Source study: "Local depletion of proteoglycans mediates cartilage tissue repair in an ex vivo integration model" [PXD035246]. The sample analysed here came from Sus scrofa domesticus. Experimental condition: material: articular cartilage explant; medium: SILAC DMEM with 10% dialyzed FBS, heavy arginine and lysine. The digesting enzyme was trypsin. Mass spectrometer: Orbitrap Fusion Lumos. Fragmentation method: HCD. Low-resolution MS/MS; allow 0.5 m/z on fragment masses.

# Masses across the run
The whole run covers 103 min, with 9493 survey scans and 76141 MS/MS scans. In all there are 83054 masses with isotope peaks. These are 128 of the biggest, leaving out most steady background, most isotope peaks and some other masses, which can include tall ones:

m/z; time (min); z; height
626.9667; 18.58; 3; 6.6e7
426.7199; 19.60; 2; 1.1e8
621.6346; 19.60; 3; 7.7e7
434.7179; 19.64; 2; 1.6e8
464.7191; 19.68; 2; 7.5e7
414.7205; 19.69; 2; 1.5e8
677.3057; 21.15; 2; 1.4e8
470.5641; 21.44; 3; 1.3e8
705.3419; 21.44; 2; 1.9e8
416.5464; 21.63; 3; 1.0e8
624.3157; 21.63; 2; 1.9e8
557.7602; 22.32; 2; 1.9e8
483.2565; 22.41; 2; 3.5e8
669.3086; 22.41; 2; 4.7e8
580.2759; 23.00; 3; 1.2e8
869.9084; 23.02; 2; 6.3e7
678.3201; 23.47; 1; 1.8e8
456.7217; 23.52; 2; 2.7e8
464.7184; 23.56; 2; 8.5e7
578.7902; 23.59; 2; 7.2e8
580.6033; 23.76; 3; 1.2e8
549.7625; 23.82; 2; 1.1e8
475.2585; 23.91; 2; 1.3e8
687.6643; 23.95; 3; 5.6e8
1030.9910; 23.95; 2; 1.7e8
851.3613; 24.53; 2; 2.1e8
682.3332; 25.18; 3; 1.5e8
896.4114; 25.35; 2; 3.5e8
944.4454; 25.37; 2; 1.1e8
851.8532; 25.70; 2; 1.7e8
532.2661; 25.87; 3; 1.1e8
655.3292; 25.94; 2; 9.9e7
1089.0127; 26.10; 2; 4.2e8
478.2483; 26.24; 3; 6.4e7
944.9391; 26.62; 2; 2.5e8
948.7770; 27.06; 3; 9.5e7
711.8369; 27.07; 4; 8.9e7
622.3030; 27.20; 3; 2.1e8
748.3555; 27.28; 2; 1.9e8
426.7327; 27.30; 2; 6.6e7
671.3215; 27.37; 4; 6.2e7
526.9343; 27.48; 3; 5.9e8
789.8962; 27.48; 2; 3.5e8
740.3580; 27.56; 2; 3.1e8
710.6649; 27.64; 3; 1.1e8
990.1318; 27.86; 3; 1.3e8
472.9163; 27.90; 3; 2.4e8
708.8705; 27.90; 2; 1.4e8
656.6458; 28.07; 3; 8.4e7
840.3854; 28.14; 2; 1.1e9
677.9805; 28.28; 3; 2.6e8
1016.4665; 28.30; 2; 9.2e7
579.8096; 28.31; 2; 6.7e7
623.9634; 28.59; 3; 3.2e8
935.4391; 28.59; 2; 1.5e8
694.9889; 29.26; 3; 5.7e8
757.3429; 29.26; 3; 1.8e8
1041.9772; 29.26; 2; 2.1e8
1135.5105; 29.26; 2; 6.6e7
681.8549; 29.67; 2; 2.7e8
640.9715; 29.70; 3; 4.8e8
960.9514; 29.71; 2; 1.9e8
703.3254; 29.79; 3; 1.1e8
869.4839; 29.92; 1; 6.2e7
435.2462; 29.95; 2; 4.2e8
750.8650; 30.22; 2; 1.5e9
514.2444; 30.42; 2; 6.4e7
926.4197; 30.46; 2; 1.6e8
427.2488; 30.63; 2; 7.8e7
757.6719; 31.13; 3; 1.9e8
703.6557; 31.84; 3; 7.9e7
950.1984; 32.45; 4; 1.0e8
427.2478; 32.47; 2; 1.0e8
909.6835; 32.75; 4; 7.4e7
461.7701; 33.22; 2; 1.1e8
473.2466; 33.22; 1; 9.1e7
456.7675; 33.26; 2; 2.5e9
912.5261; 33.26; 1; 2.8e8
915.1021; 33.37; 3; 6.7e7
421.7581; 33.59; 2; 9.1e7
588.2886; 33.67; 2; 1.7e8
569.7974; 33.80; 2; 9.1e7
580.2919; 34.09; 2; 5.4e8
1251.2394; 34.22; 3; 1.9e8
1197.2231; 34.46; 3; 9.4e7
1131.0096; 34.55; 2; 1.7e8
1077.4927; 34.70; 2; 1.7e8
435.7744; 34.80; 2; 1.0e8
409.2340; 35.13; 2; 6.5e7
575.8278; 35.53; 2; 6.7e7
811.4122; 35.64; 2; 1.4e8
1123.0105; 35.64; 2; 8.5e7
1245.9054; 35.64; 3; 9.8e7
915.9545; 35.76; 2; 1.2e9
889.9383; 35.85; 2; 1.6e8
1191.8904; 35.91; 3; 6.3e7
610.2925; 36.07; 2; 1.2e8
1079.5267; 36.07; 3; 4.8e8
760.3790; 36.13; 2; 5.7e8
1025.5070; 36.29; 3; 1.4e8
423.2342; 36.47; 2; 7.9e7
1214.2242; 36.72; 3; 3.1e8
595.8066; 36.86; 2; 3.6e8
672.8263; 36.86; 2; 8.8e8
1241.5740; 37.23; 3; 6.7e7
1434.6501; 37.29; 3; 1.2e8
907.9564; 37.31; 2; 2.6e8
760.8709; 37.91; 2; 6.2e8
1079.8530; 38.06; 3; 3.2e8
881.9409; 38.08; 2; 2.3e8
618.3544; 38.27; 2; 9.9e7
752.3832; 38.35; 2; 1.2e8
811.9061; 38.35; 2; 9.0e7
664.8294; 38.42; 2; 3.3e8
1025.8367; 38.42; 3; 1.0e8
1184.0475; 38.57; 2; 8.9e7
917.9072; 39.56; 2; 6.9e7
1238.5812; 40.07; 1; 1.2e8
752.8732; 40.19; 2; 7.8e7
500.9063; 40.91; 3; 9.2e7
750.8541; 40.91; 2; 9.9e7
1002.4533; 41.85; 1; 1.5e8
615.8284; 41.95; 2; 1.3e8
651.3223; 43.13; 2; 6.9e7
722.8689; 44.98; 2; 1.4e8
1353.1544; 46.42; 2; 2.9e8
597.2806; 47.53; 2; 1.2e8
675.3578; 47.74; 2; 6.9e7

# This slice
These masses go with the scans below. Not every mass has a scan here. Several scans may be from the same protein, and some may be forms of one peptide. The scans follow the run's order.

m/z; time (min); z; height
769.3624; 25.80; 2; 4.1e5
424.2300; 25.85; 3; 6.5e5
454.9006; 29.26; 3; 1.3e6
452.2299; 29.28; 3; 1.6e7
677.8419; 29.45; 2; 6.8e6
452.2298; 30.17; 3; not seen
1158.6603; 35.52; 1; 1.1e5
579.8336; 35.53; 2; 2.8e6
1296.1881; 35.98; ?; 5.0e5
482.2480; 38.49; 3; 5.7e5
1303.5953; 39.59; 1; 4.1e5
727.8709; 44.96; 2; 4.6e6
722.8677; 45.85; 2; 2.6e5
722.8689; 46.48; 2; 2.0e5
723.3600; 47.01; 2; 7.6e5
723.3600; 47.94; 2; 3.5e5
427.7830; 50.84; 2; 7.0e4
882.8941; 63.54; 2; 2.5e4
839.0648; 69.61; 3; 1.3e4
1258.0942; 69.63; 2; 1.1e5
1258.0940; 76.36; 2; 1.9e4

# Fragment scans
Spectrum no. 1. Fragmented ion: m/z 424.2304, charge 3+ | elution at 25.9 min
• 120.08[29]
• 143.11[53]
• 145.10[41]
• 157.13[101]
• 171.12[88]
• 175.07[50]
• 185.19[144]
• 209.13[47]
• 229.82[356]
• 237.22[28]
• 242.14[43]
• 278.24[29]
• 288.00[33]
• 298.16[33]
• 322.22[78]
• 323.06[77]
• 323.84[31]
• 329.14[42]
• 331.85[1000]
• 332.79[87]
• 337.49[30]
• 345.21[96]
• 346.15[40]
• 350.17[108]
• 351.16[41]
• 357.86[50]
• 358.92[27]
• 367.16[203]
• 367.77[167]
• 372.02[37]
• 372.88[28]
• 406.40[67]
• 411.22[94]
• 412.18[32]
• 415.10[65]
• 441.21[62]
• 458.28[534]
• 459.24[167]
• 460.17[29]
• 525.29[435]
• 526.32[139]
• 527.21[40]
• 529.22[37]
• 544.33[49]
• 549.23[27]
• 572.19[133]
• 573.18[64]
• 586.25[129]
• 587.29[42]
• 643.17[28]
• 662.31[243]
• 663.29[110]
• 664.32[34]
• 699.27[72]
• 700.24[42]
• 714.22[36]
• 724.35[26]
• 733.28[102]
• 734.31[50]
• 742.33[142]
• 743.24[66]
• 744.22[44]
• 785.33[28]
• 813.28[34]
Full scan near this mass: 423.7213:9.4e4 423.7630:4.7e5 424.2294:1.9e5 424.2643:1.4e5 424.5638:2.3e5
Fragment assignments: nothing assigned
Ranked matches: no peptide assigned

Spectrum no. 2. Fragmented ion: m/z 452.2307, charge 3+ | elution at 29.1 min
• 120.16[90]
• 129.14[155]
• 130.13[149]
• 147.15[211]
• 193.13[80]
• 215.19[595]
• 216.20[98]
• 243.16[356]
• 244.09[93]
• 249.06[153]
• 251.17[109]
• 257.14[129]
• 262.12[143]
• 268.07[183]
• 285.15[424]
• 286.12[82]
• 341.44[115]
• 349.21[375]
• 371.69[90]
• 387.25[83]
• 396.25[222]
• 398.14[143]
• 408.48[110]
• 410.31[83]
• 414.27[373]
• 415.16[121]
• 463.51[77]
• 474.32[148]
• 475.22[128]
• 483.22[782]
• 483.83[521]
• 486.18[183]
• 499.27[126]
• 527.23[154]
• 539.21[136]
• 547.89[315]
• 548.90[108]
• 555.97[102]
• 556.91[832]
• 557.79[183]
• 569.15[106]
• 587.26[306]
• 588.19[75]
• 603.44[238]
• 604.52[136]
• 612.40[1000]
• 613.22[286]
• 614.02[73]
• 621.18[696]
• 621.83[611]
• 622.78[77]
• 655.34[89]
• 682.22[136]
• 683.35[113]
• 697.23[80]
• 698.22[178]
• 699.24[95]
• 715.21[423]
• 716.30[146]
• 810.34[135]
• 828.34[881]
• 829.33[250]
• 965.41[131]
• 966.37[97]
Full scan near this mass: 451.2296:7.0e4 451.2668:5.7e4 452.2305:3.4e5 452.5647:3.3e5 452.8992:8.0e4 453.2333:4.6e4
Fragment assignments:
mz,ion
828.34,y7
556.91,y9^2+
483.22,y8^2+
621.18,y10^2+
215.19,a2
715.21,y6
349.21,y3
243.16,b2
587.26,y5
829.33,y7 M+1
147.15,y1
486.18,y4
527.23,b4
716.30,y6 M+1
262.12,y2
965.41,y8
499.27,a4
966.37,y8 M+1
120.16,imm(F)
697.23,y6-18
588.19,y5 M+1
Ranked matches: {"IEFHLQTHSDK": "secure"}

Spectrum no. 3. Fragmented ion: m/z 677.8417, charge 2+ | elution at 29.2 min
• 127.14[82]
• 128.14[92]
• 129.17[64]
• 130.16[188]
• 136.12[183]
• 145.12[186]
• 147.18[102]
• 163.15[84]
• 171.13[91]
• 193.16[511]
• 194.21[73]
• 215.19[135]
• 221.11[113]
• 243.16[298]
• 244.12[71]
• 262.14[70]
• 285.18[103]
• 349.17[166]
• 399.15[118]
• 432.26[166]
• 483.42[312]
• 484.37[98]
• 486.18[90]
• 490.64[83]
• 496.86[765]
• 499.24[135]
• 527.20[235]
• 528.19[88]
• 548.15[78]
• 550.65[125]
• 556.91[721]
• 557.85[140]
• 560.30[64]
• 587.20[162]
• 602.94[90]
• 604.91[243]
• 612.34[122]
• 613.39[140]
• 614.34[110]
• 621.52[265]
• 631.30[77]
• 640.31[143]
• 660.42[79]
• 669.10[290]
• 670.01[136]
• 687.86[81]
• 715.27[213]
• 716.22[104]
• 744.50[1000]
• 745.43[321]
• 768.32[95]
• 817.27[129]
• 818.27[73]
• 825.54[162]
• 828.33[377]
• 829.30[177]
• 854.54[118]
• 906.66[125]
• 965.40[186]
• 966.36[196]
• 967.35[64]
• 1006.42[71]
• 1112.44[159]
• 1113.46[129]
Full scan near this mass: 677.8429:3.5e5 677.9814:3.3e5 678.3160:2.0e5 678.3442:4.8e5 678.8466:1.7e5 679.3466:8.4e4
Same neutral mass as scan 2, in a different charge state and at about the same time. The peaks in common include scan 2's y4, y5, y6, y7, y8, y8^2+, y9^2+ and y10^2+.
Fragment assignments:
mz,ion
556.91,y9^2+
828.33,y7
483.42,y8^2+
243.16,b2
621.52,y10^2+
604.91,b10^2+
527.20,b4
715.27,y6
965.40,y8
829.30,y7 M+1
349.17,y3
587.20,y5
1112.44,y9
640.31,b5
499.24,a4
215.19,a2
1113.46,y9 M+1
612.34,a5 or y10-18^2+
716.22,y6 M+1
147.18,y1
768.32,b6
486.18,y4
528.19,b4 M+1
1006.42,b8
262.14,y2
Ranked matches: {"IEFHLQTHSDK": "secure"}

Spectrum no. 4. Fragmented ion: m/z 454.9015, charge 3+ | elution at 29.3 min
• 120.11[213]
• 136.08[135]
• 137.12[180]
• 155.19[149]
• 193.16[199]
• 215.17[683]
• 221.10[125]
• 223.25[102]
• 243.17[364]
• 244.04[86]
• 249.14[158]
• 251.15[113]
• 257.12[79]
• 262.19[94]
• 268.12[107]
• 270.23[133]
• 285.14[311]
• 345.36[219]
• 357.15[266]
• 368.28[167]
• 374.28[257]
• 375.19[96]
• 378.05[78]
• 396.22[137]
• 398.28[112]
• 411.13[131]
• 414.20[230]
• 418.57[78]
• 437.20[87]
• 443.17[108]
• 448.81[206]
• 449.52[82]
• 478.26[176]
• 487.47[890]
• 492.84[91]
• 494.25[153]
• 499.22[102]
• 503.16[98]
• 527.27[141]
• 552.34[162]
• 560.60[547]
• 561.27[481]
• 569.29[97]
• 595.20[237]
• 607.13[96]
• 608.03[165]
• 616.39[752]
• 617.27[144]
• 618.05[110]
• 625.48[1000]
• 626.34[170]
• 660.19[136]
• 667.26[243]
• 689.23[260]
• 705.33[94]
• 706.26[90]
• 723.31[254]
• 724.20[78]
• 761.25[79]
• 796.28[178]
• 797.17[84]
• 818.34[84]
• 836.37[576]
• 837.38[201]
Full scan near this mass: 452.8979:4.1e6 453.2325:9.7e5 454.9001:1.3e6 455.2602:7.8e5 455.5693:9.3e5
Compared with scan 2, this peptide measures about 8.01 Da heavier. Shared peaks include scan 2's b2 and b4. Moved by the same mass: that scan's y1 to 155.19, y2 to 270.23, y3 to 357.15, y4 to 494.25, y5 to 595.20.
Fragment assignments:
mz,ion
625.48,y10^2+
487.47,y8^2+
616.39,y10-18^2+
215.17,a2
836.37,y7
560.60,y9^2+
243.17,b2
357.15,y3
723.31,y6
595.20,y5
120.11,imm(F)
837.38,y7 M+1
137.12,y1-18
494.25,y4
155.19,y1
527.27,b4
270.23,y2
499.22,a4
724.20,y6 M+1
418.57,y7^2+
Ranked matches: {"IEFHLQTHSDK[Label:13C(6)15N(2)]": "secure"}

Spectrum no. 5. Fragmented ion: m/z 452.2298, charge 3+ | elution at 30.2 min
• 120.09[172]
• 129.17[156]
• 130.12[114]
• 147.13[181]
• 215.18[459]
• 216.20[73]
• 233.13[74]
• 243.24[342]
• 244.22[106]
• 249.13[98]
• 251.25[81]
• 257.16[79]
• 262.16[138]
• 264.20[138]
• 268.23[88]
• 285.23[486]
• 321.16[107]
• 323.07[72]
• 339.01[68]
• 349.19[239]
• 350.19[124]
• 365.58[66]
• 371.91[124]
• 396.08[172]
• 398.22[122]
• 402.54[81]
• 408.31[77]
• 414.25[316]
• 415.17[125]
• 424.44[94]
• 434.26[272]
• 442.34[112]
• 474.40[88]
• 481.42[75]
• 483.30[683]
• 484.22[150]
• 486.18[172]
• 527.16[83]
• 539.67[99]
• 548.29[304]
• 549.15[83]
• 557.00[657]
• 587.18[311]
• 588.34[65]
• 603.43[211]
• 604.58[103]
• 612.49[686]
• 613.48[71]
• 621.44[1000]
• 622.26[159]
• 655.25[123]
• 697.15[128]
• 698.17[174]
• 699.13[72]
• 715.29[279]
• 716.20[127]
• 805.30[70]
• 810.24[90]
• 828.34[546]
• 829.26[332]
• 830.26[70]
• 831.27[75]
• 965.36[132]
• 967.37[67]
The same neutral mass as scan 3, in a different charge state. Shared peaks include that scan's y4, y5, y6, y7, y8, y8^2+, y9^2+ and y10^2+.
Fragment assignments:
mz,ion
621.44,y10^2+
483.30,y8^2+
557.00,y9^2+
828.34,y7
215.18,a2
243.24,b2
829.26,y7 M+1
587.18,y5
715.29,y6
349.19,y3
147.13,y1
120.09,imm(F)
486.18,y4
264.20,b4^2+
262.16,y2
965.36,y8
716.20,y6 M+1
321.16,b5^2+
527.16,b4
588.34,y5 M+1
Ranked matches: {"IEFHLQTHSDK": "secure"}

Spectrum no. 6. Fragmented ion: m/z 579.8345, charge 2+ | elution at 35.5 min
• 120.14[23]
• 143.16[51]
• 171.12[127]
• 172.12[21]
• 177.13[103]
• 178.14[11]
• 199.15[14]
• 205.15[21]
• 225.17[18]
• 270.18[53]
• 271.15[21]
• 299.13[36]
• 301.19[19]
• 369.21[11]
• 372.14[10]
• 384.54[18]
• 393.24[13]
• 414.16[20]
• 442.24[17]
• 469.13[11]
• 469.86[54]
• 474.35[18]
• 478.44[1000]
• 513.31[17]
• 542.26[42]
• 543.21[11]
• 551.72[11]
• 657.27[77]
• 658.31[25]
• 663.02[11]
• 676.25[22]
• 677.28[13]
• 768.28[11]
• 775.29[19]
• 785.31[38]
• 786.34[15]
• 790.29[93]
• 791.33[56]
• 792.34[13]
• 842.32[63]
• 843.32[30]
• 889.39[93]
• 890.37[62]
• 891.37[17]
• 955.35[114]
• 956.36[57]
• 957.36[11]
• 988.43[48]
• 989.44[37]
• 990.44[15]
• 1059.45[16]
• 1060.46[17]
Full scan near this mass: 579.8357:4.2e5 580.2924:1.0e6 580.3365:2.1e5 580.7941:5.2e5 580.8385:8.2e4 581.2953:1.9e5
Fragment assignments:
mz,ion
171.12,b2
889.39,y8
790.29,y7
890.37,y8 M+1
791.33,y7 M+1
270.18,b3
143.16,a2
988.43,y9
989.44,y9 M+1
676.25,y6
677.28,y6 M+1
Ranked matches: {"VAVVNYASTVK[Label:13C(6)15N(2)]": "secure"}

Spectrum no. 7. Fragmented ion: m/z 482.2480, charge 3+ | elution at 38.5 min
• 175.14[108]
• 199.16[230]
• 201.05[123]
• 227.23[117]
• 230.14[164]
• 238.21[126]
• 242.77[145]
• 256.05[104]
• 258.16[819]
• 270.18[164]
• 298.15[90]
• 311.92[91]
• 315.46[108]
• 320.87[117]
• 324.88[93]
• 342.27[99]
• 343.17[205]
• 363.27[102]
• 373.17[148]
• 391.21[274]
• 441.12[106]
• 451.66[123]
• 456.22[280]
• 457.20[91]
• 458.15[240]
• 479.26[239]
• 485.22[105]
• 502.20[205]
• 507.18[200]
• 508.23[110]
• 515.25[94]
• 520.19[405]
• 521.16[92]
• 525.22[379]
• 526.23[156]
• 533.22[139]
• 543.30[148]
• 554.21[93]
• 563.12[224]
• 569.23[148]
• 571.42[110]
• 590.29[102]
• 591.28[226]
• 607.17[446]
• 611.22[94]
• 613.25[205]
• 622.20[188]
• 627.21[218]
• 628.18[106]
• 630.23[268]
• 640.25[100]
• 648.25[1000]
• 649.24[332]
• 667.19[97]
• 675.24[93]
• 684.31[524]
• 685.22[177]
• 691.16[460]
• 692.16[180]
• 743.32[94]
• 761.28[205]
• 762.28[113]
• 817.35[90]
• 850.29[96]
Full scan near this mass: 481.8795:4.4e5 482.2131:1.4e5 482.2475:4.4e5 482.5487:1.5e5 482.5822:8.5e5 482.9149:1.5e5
Fragment assignments:
mz,ion
648.25,y6
258.16,y2-18
684.31,b6
520.19,y4
649.24,y6 M+1
456.22,b4
391.21,y3
199.16,a2
591.28,y5
502.20,y4-18
761.28,y7
685.22,b6 M+1
373.17,y3-18
569.23,b5
227.23,b2
762.28,y7 M+1
175.14,y1
324.88,y6^2+
521.16,y4 M+1
457.20,b4 M+1
Ranked matches: {"IIDNLDIGAEDTR": "secure"}

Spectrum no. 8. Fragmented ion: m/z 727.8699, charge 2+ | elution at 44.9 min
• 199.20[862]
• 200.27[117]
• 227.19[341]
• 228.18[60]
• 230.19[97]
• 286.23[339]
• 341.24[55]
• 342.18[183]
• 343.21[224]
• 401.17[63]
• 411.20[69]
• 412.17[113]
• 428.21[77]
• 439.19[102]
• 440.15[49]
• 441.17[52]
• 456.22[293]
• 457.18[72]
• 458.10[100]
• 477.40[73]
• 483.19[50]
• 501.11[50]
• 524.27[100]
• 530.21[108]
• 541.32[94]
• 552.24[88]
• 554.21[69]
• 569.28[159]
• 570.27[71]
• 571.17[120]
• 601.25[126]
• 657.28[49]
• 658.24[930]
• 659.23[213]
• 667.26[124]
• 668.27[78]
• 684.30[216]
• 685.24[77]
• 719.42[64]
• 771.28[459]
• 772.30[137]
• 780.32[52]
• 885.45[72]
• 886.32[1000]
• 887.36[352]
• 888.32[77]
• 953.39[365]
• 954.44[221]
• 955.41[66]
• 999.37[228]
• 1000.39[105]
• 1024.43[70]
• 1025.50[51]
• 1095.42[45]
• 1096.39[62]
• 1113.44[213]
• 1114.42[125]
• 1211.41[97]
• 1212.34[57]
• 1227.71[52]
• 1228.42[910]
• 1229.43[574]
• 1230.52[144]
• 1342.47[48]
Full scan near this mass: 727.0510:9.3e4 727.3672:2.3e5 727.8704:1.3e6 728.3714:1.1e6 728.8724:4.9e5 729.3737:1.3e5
Compared with scan 7, the neutral mass is about 10.00 Da heavier. The peaks in common include scan 7's b2, b4, b5 and b6. Shifted by that mass: that scan's y3 to 401.17, y4 to 530.21, y5 to 601.25, y6 to 658.24, y7 to 771.28.
Fragment assignments:
mz,ion
886.32,y8
658.24,y6
1228.42,y11
199.20,a2
1229.43,y11 M+1
771.28,y7
887.36,y8 M+1
227.19,b2
286.23,y2
456.22,b4
999.37,y9
684.30,b6
659.23,y6 M+1
1113.44,y10
342.18,b3
569.28,b5
772.30,y7 M+1
601.25,y5
1114.42,y10 M+1
667.26,b6-17
530.21,y4
1000.39,y9 M+1
439.19,b4-17
1211.41,y11-17
541.32,a5
552.24,b5-17
685.24,b6 M+1
428.21,a4
457.18,b4 M+1
570.27,b5 M+1
401.17,y3
1096.39,y10-17
1212.34,y11-17 M+1
780.32,b7-17
1095.42,y10-18
Ranked matches: {"IIDNLDIGAEDTR[Label:13C(6)15N(4)]": "secure"}

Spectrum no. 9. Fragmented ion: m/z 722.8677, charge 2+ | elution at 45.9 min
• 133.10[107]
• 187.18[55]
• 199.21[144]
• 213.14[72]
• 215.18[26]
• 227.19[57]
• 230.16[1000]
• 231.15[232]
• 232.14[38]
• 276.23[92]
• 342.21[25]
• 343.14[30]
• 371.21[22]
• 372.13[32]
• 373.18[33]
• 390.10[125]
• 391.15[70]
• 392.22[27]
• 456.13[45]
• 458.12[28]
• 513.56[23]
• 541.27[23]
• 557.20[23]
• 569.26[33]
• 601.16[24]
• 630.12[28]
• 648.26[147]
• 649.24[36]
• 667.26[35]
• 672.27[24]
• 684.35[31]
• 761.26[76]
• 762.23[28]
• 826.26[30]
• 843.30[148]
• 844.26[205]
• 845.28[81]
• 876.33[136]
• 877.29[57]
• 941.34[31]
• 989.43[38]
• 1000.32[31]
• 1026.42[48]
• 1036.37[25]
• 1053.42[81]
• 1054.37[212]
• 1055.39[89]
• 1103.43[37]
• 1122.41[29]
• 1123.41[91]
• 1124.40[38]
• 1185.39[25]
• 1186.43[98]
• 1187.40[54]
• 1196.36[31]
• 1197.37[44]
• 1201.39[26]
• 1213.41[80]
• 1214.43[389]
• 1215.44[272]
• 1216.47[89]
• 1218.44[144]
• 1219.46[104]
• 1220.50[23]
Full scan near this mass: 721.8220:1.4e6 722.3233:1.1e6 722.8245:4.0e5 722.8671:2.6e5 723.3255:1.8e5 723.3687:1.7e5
The same neutral mass as scan 7, at another charge, but 7 min later. Recurring here: that scan's b2, b4, b5, b6, y6 and y7.
Fragment assignments:
mz,ion
1054.37,b10
648.26,y6
1218.44,y11
199.21,a2
876.33,y8
1219.46,y11 M+1
276.23,y2
1055.39,b10 M+1
761.26,y7
877.29,y8 M+1
227.19,b2
456.13,b4
989.43,y9
1103.43,y10
649.24,y6 M+1
667.26,b6-17
373.18,y3-18
569.26,b5
684.35,b6
762.23,y7 M+1
630.12,y6-18
1201.39,y11-17
1036.37,b10-18
342.21,b3
541.27,a5
Ranked matches: {"IIDNLDIGAEDTR": "secure"}

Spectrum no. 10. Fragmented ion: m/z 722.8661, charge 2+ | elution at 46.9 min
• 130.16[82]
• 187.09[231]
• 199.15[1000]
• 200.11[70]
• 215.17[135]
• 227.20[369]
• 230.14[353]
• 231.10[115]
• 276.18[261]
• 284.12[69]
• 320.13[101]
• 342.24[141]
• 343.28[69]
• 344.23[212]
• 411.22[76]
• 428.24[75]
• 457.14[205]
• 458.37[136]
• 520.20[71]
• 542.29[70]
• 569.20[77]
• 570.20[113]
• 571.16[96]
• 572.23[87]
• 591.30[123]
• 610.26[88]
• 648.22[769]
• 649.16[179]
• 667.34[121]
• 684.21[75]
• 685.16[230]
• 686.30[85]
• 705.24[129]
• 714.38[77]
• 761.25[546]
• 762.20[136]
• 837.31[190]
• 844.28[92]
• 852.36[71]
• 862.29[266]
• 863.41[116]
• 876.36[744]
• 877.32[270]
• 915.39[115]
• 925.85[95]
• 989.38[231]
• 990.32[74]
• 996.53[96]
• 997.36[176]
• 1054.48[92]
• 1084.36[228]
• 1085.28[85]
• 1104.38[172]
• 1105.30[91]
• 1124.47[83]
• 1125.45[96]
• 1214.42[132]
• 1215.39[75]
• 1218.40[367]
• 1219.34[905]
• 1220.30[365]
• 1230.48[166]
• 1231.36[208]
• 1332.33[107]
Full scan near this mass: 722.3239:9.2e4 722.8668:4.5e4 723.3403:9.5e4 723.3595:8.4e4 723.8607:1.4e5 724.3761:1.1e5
The same precursor as scan 9. The peaks in common include that scan's b6, b10, y2, y6, y7, y8, y9 and y11.
Fragment assignments:
mz,ion
199.15,a2
648.22,y6
876.36,y8
761.25,y7
227.20,b2
1218.40,y11
877.32,y8 M+1
276.18,y2
989.38,y9
837.31,b8-17
649.16,y6 M+1
342.24,b3
762.20,y7 M+1
591.30,y5
667.34,b6-17
1054.48,b10
569.20,b5
428.24,a4
684.21,b6
990.32,y9 M+1
520.20,y4
Ranked matches: {"IIDNLDIGAEDTR": "secure"}

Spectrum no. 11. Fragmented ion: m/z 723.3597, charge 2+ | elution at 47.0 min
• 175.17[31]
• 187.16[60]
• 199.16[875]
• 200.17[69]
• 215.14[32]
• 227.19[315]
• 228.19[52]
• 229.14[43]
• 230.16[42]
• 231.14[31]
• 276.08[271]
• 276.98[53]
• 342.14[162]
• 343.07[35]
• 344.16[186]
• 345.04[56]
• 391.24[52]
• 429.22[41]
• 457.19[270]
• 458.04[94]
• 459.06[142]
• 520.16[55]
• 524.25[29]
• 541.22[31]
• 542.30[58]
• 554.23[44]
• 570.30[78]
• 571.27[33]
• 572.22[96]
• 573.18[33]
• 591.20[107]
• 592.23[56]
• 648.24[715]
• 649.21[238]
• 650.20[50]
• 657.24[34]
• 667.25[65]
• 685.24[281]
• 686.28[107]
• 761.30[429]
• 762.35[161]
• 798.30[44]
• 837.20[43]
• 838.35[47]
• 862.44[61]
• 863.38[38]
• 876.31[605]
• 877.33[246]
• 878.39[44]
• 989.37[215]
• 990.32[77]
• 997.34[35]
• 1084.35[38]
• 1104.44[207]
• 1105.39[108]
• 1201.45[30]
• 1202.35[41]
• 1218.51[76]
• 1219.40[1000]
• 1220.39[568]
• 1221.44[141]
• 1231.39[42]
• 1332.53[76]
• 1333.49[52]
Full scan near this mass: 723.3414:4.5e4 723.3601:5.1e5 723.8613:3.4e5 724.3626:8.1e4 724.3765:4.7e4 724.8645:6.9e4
Against scan 7, this peptide measures about 0.98 Da heavier. Recurring here: that scan's b2, y1, y3, y4, y5, y6 and y7.
Fragment assignments:
mz,ion
1219.40,y11
199.16,a2
648.24,y6
876.31,y8
1220.39,y11 M+1
761.30,y7
227.19,b2
685.24,b6
276.08,y2
457.19,b4
877.33,y8 M+1
649.21,y6 M+1
989.37,y9
1104.44,y10
342.14,b3
762.35,y7 M+1
1105.39,y10 M+1
686.28,b6 M+1
591.20,y5
458.04,b4 M+1
570.30,b5
990.32,y9 M+1
1332.53,y12
667.25,b6-18
542.30,a5
520.16,y4
1333.49,y12 M+1
391.24,y3
838.35,b8-17
798.30,b7
1202.35,y11-17
429.22,a4
657.24,a6
571.27,b5 M+1
175.17,y1
1201.45,y11-18
Ranked matches: {"IIDN[Deamidated]LDIGAEDTR": "secure"}

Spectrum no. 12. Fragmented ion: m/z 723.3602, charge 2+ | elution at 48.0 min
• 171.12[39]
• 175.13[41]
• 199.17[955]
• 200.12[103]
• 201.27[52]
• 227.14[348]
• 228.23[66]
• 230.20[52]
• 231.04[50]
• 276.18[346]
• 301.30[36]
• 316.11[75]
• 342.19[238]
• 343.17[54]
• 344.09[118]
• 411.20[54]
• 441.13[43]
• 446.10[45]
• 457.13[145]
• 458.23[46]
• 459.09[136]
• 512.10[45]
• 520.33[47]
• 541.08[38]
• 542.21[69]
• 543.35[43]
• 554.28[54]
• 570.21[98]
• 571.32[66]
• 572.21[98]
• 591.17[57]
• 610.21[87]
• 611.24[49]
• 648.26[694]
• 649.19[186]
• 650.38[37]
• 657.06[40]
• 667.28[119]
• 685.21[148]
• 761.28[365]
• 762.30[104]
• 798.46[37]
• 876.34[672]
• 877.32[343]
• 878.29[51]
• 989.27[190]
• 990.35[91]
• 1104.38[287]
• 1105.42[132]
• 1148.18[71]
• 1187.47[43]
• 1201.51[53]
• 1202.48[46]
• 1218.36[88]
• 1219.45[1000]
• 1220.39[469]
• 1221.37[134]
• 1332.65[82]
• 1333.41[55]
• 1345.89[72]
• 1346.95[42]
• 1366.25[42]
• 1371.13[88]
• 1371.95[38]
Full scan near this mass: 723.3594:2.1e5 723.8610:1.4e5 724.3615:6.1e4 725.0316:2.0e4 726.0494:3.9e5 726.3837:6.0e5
The same precursor as scan 11. Recurring here: that scan's y5, y6, y7, y8, y9, y10, y11 and y12.
Fragment assignments:
mz,ion
1219.45,y11
199.17,a2
648.26,y6
876.34,y8
1220.39,y11 M+1
761.28,y7
227.14,b2
276.18,y2
877.32,y8 M+1
1104.38,y10
342.19,b3
989.27,y9
649.19,y6 M+1
685.21,b6
457.13,b4
1105.42,y10 M+1
667.28,b6-18
762.30,y7 M+1
570.21,b5
990.35,y9 M+1
610.21,y11^2+
1332.65,y12
542.21,a5
591.17,y5
1201.51,y11-18
520.33,y4
458.23,b4 M+1
175.13,y1
798.46,b7
Ranked matches: {"IIDN[Deamidated]LDIGAEDTR": "secure"}

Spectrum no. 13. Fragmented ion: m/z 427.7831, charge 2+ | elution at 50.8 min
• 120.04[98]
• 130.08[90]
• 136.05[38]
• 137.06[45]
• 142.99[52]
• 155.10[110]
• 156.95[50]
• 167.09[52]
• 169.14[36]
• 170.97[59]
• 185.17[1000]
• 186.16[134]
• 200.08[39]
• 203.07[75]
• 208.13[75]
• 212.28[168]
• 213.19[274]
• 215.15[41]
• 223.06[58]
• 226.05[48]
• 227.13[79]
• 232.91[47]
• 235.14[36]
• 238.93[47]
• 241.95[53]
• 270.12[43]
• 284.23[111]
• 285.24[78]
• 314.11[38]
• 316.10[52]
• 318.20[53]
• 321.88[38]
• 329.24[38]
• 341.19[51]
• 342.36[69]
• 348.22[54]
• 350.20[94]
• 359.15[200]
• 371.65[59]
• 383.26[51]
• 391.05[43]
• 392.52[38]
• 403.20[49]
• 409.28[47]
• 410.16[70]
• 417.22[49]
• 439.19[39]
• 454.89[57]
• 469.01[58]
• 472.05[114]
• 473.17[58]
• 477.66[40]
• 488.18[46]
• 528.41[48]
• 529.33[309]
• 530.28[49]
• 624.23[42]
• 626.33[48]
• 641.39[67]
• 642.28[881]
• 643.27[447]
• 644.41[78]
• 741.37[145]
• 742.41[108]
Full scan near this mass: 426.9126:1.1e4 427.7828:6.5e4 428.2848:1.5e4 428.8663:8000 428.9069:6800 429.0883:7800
Fragment assignments:
mz,ion
185.17,a2
642.28,y6
529.33,y5
213.19,b2
359.15,y3
212.28,y2
741.37,y7
472.05,y4
155.10,y1
120.04,imm(F)
341.19,y3-18
383.26,b4
530.28,y5 M+1
137.06,y1-18
Ranked matches: {"IVIGLFGK[Label:13C(6)15N(2)]": "secure"}

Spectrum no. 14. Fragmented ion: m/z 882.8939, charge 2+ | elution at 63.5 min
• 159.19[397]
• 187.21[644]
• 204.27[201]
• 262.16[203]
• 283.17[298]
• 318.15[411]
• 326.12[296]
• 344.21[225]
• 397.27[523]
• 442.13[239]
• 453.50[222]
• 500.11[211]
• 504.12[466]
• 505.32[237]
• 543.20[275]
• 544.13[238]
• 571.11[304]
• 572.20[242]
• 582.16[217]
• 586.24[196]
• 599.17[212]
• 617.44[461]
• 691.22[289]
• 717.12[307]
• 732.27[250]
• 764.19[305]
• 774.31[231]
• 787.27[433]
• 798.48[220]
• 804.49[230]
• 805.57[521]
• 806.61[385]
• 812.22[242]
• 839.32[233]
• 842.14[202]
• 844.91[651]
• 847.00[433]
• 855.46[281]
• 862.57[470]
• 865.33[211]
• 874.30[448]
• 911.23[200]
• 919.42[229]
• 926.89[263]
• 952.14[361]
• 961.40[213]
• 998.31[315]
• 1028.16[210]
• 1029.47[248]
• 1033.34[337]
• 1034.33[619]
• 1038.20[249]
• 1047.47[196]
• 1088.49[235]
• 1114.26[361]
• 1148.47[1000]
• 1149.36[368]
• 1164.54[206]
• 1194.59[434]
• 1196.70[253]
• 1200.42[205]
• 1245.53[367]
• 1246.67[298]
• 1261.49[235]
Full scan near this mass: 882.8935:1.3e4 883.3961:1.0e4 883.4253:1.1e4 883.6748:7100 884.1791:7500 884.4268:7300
Fragment assignments:
mz,ion
1148.47,y9
187.21,b2
397.27,y3
805.57,y6
504.12,b5
617.44,b6
874.30,parent-18^2+
787.27,y6-18
159.19,a2
1149.36,y9 M+1
1033.34,y8
283.17,y2
691.22,y5
732.27,b7
1261.49,y10
599.17,b6-18
Ranked matches: {"DASDDLDDLNFFNQK[Label:13C(6)15N(2)]": "secure"}

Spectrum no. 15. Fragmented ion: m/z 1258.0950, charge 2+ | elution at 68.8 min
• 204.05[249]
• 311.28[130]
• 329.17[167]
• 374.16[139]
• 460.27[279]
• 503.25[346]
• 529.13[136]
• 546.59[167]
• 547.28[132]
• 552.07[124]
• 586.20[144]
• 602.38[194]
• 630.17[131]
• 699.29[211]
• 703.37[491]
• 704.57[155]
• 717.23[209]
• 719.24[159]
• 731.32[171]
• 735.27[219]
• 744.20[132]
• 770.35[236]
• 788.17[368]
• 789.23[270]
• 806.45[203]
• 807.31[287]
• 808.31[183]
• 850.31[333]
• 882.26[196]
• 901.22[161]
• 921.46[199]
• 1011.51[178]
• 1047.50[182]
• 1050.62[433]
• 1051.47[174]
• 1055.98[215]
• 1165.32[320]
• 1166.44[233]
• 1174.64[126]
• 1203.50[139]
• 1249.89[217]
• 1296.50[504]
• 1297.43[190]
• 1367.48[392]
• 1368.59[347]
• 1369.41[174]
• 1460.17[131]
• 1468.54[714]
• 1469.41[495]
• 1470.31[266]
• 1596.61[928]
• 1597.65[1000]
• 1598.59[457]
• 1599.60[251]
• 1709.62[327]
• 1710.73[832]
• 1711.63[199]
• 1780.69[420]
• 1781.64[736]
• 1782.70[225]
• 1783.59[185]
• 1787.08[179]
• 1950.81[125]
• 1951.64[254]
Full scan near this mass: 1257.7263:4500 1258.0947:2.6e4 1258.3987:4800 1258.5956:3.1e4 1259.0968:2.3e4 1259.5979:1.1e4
Fragment assignments:
mz,ion
1597.65,y15 M+1
1596.61,y15
1468.54,y14
1296.50,y12
1469.41,y14 M+1
703.37,y7
1780.69,y17
1367.48,y13
788.17,b9-18
1368.59,y13 M+1
503.25,y5
850.31,y8
1709.62,y16
1165.32,y11
1166.44,y11 M+1
735.27,b8
717.23,b8-18
806.45,b9
921.46,y9
602.38,y6
1297.43,y12 M+1
1047.50,b11
329.17,b4-18
901.22,b10-18
704.57,y7 M+1
374.16,y4
1950.81,y19
Ranked matches: {"STGTMSGLAIQTAMDEAFTVEAGAR": "secure"}

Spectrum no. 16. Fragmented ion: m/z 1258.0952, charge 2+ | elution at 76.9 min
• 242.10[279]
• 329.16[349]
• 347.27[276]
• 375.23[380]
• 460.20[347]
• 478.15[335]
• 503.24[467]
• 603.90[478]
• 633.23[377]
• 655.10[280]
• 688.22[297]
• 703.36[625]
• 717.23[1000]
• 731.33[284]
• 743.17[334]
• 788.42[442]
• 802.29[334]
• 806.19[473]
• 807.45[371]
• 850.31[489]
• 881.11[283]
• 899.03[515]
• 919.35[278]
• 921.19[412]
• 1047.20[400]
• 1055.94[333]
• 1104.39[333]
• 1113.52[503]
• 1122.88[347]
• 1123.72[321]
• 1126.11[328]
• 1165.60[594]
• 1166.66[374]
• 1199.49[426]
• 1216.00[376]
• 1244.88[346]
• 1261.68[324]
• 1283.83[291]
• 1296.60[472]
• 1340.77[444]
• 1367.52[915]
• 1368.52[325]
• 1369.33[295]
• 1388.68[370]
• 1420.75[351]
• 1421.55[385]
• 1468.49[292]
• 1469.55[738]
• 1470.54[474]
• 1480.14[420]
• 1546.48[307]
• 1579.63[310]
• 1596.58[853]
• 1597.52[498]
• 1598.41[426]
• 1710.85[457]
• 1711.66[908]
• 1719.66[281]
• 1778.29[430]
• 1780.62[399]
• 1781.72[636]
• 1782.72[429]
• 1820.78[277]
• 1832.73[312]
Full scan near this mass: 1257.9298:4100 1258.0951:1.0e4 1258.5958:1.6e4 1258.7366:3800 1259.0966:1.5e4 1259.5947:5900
The same precursor as scan 15, but 8 min later. Recurring here: that scan's y8, y9, y11, y12, y13, y14, y15 and y17.
Fragment assignments:
mz,ion
717.23,b8-18
1367.52,y13
1596.58,y15
703.36,y7
1165.60,y11
1597.52,y15 M+1
850.31,y8
806.19,b9
1296.60,y12
503.24,y5
921.19,y9
1780.62,y17
1166.66,y11 M+1
329.16,b4-18
460.20,b5-18
478.15,b5
1368.52,y13 M+1
1468.49,y14
919.35,b10
347.27,b4
Ranked matches: {"STGTMSGLAIQTAMDEAFTVEAGAR": "secure"}

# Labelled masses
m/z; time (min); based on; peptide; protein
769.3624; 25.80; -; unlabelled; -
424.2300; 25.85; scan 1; unlabelled; -
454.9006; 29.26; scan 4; IEFHLQTHSDK[Label:13C(6)15N(2)]; Matrilin-3 (A0A8D1X8N0)
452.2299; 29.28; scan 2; IEFHLQTHSDK; Matrilin-3 (A0A8D1X8N0)
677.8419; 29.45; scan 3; IEFHLQTHSDK; Matrilin-3 (A0A8D1X8N0)
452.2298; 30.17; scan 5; IEFHLQTHSDK; Matrilin-3 (A0A8D1X8N0)
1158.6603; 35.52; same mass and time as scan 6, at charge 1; VAVVNYASTVK[Label:13C(6)15N(2)]; Matrilin-3 (A0A8D1X8N0)
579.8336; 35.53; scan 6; VAVVNYASTVK[Label:13C(6)15N(2)]; Matrilin-3 (A0A8D1X8N0)
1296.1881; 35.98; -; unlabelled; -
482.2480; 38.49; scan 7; IIDNLDIGAEDTR; Matrilin-3 (A0A8D1X8N0)
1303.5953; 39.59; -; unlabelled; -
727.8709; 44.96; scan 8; IIDNLDIGAEDTR[Label:13C(6)15N(4)]; Matrilin-3 (A0A8D1X8N0)
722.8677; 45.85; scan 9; IIDNLDIGAEDTR; Matrilin-3 (A0A8D1X8N0)
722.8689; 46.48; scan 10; IIDNLDIGAEDTR; Matrilin-3 (A0A8D1X8N0)
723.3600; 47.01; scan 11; IIDN[Deamidated]LDIGAEDTR; Matrilin-3 (A0A8D1X8N0)
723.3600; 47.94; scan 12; IIDN[Deamidated]LDIGAEDTR; Matrilin-3 (A0A8D1X8N0)
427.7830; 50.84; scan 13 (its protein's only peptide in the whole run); IVIGLFGK[Label:13C(6)15N(2)]; Peptidyl-prolyl cis-trans isomerase (A0A8D0RNV9) (rests on one peptide)
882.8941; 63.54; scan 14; DASDDLDDLNFFNQK[Label:13C(6)15N(2)]; Eukaryotic translation initiation factor 2 subunit 2 (A0A480KE17)
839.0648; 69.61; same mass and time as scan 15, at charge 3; STGTMSGLAIQTAMDEAFTVEAGAR; Matrilin-3 (A0A8D1X8N0)
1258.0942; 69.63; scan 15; STGTMSGLAIQTAMDEAFTVEAGAR; Matrilin-3 (A0A8D1X8N0)
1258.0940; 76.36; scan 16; STGTMSGLAIQTAMDEAFTVEAGAR; Matrilin-3 (A0A8D1X8N0)

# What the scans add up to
- Scans 2, 3, 4, 5, 6, 7, 8, 9, 10, 11, 12, 15 and 16: 4 peptides of Matrilin-3 (A0A8D1X8N0). These scans cover residues 137-171 and 185-209 of its 512 residues.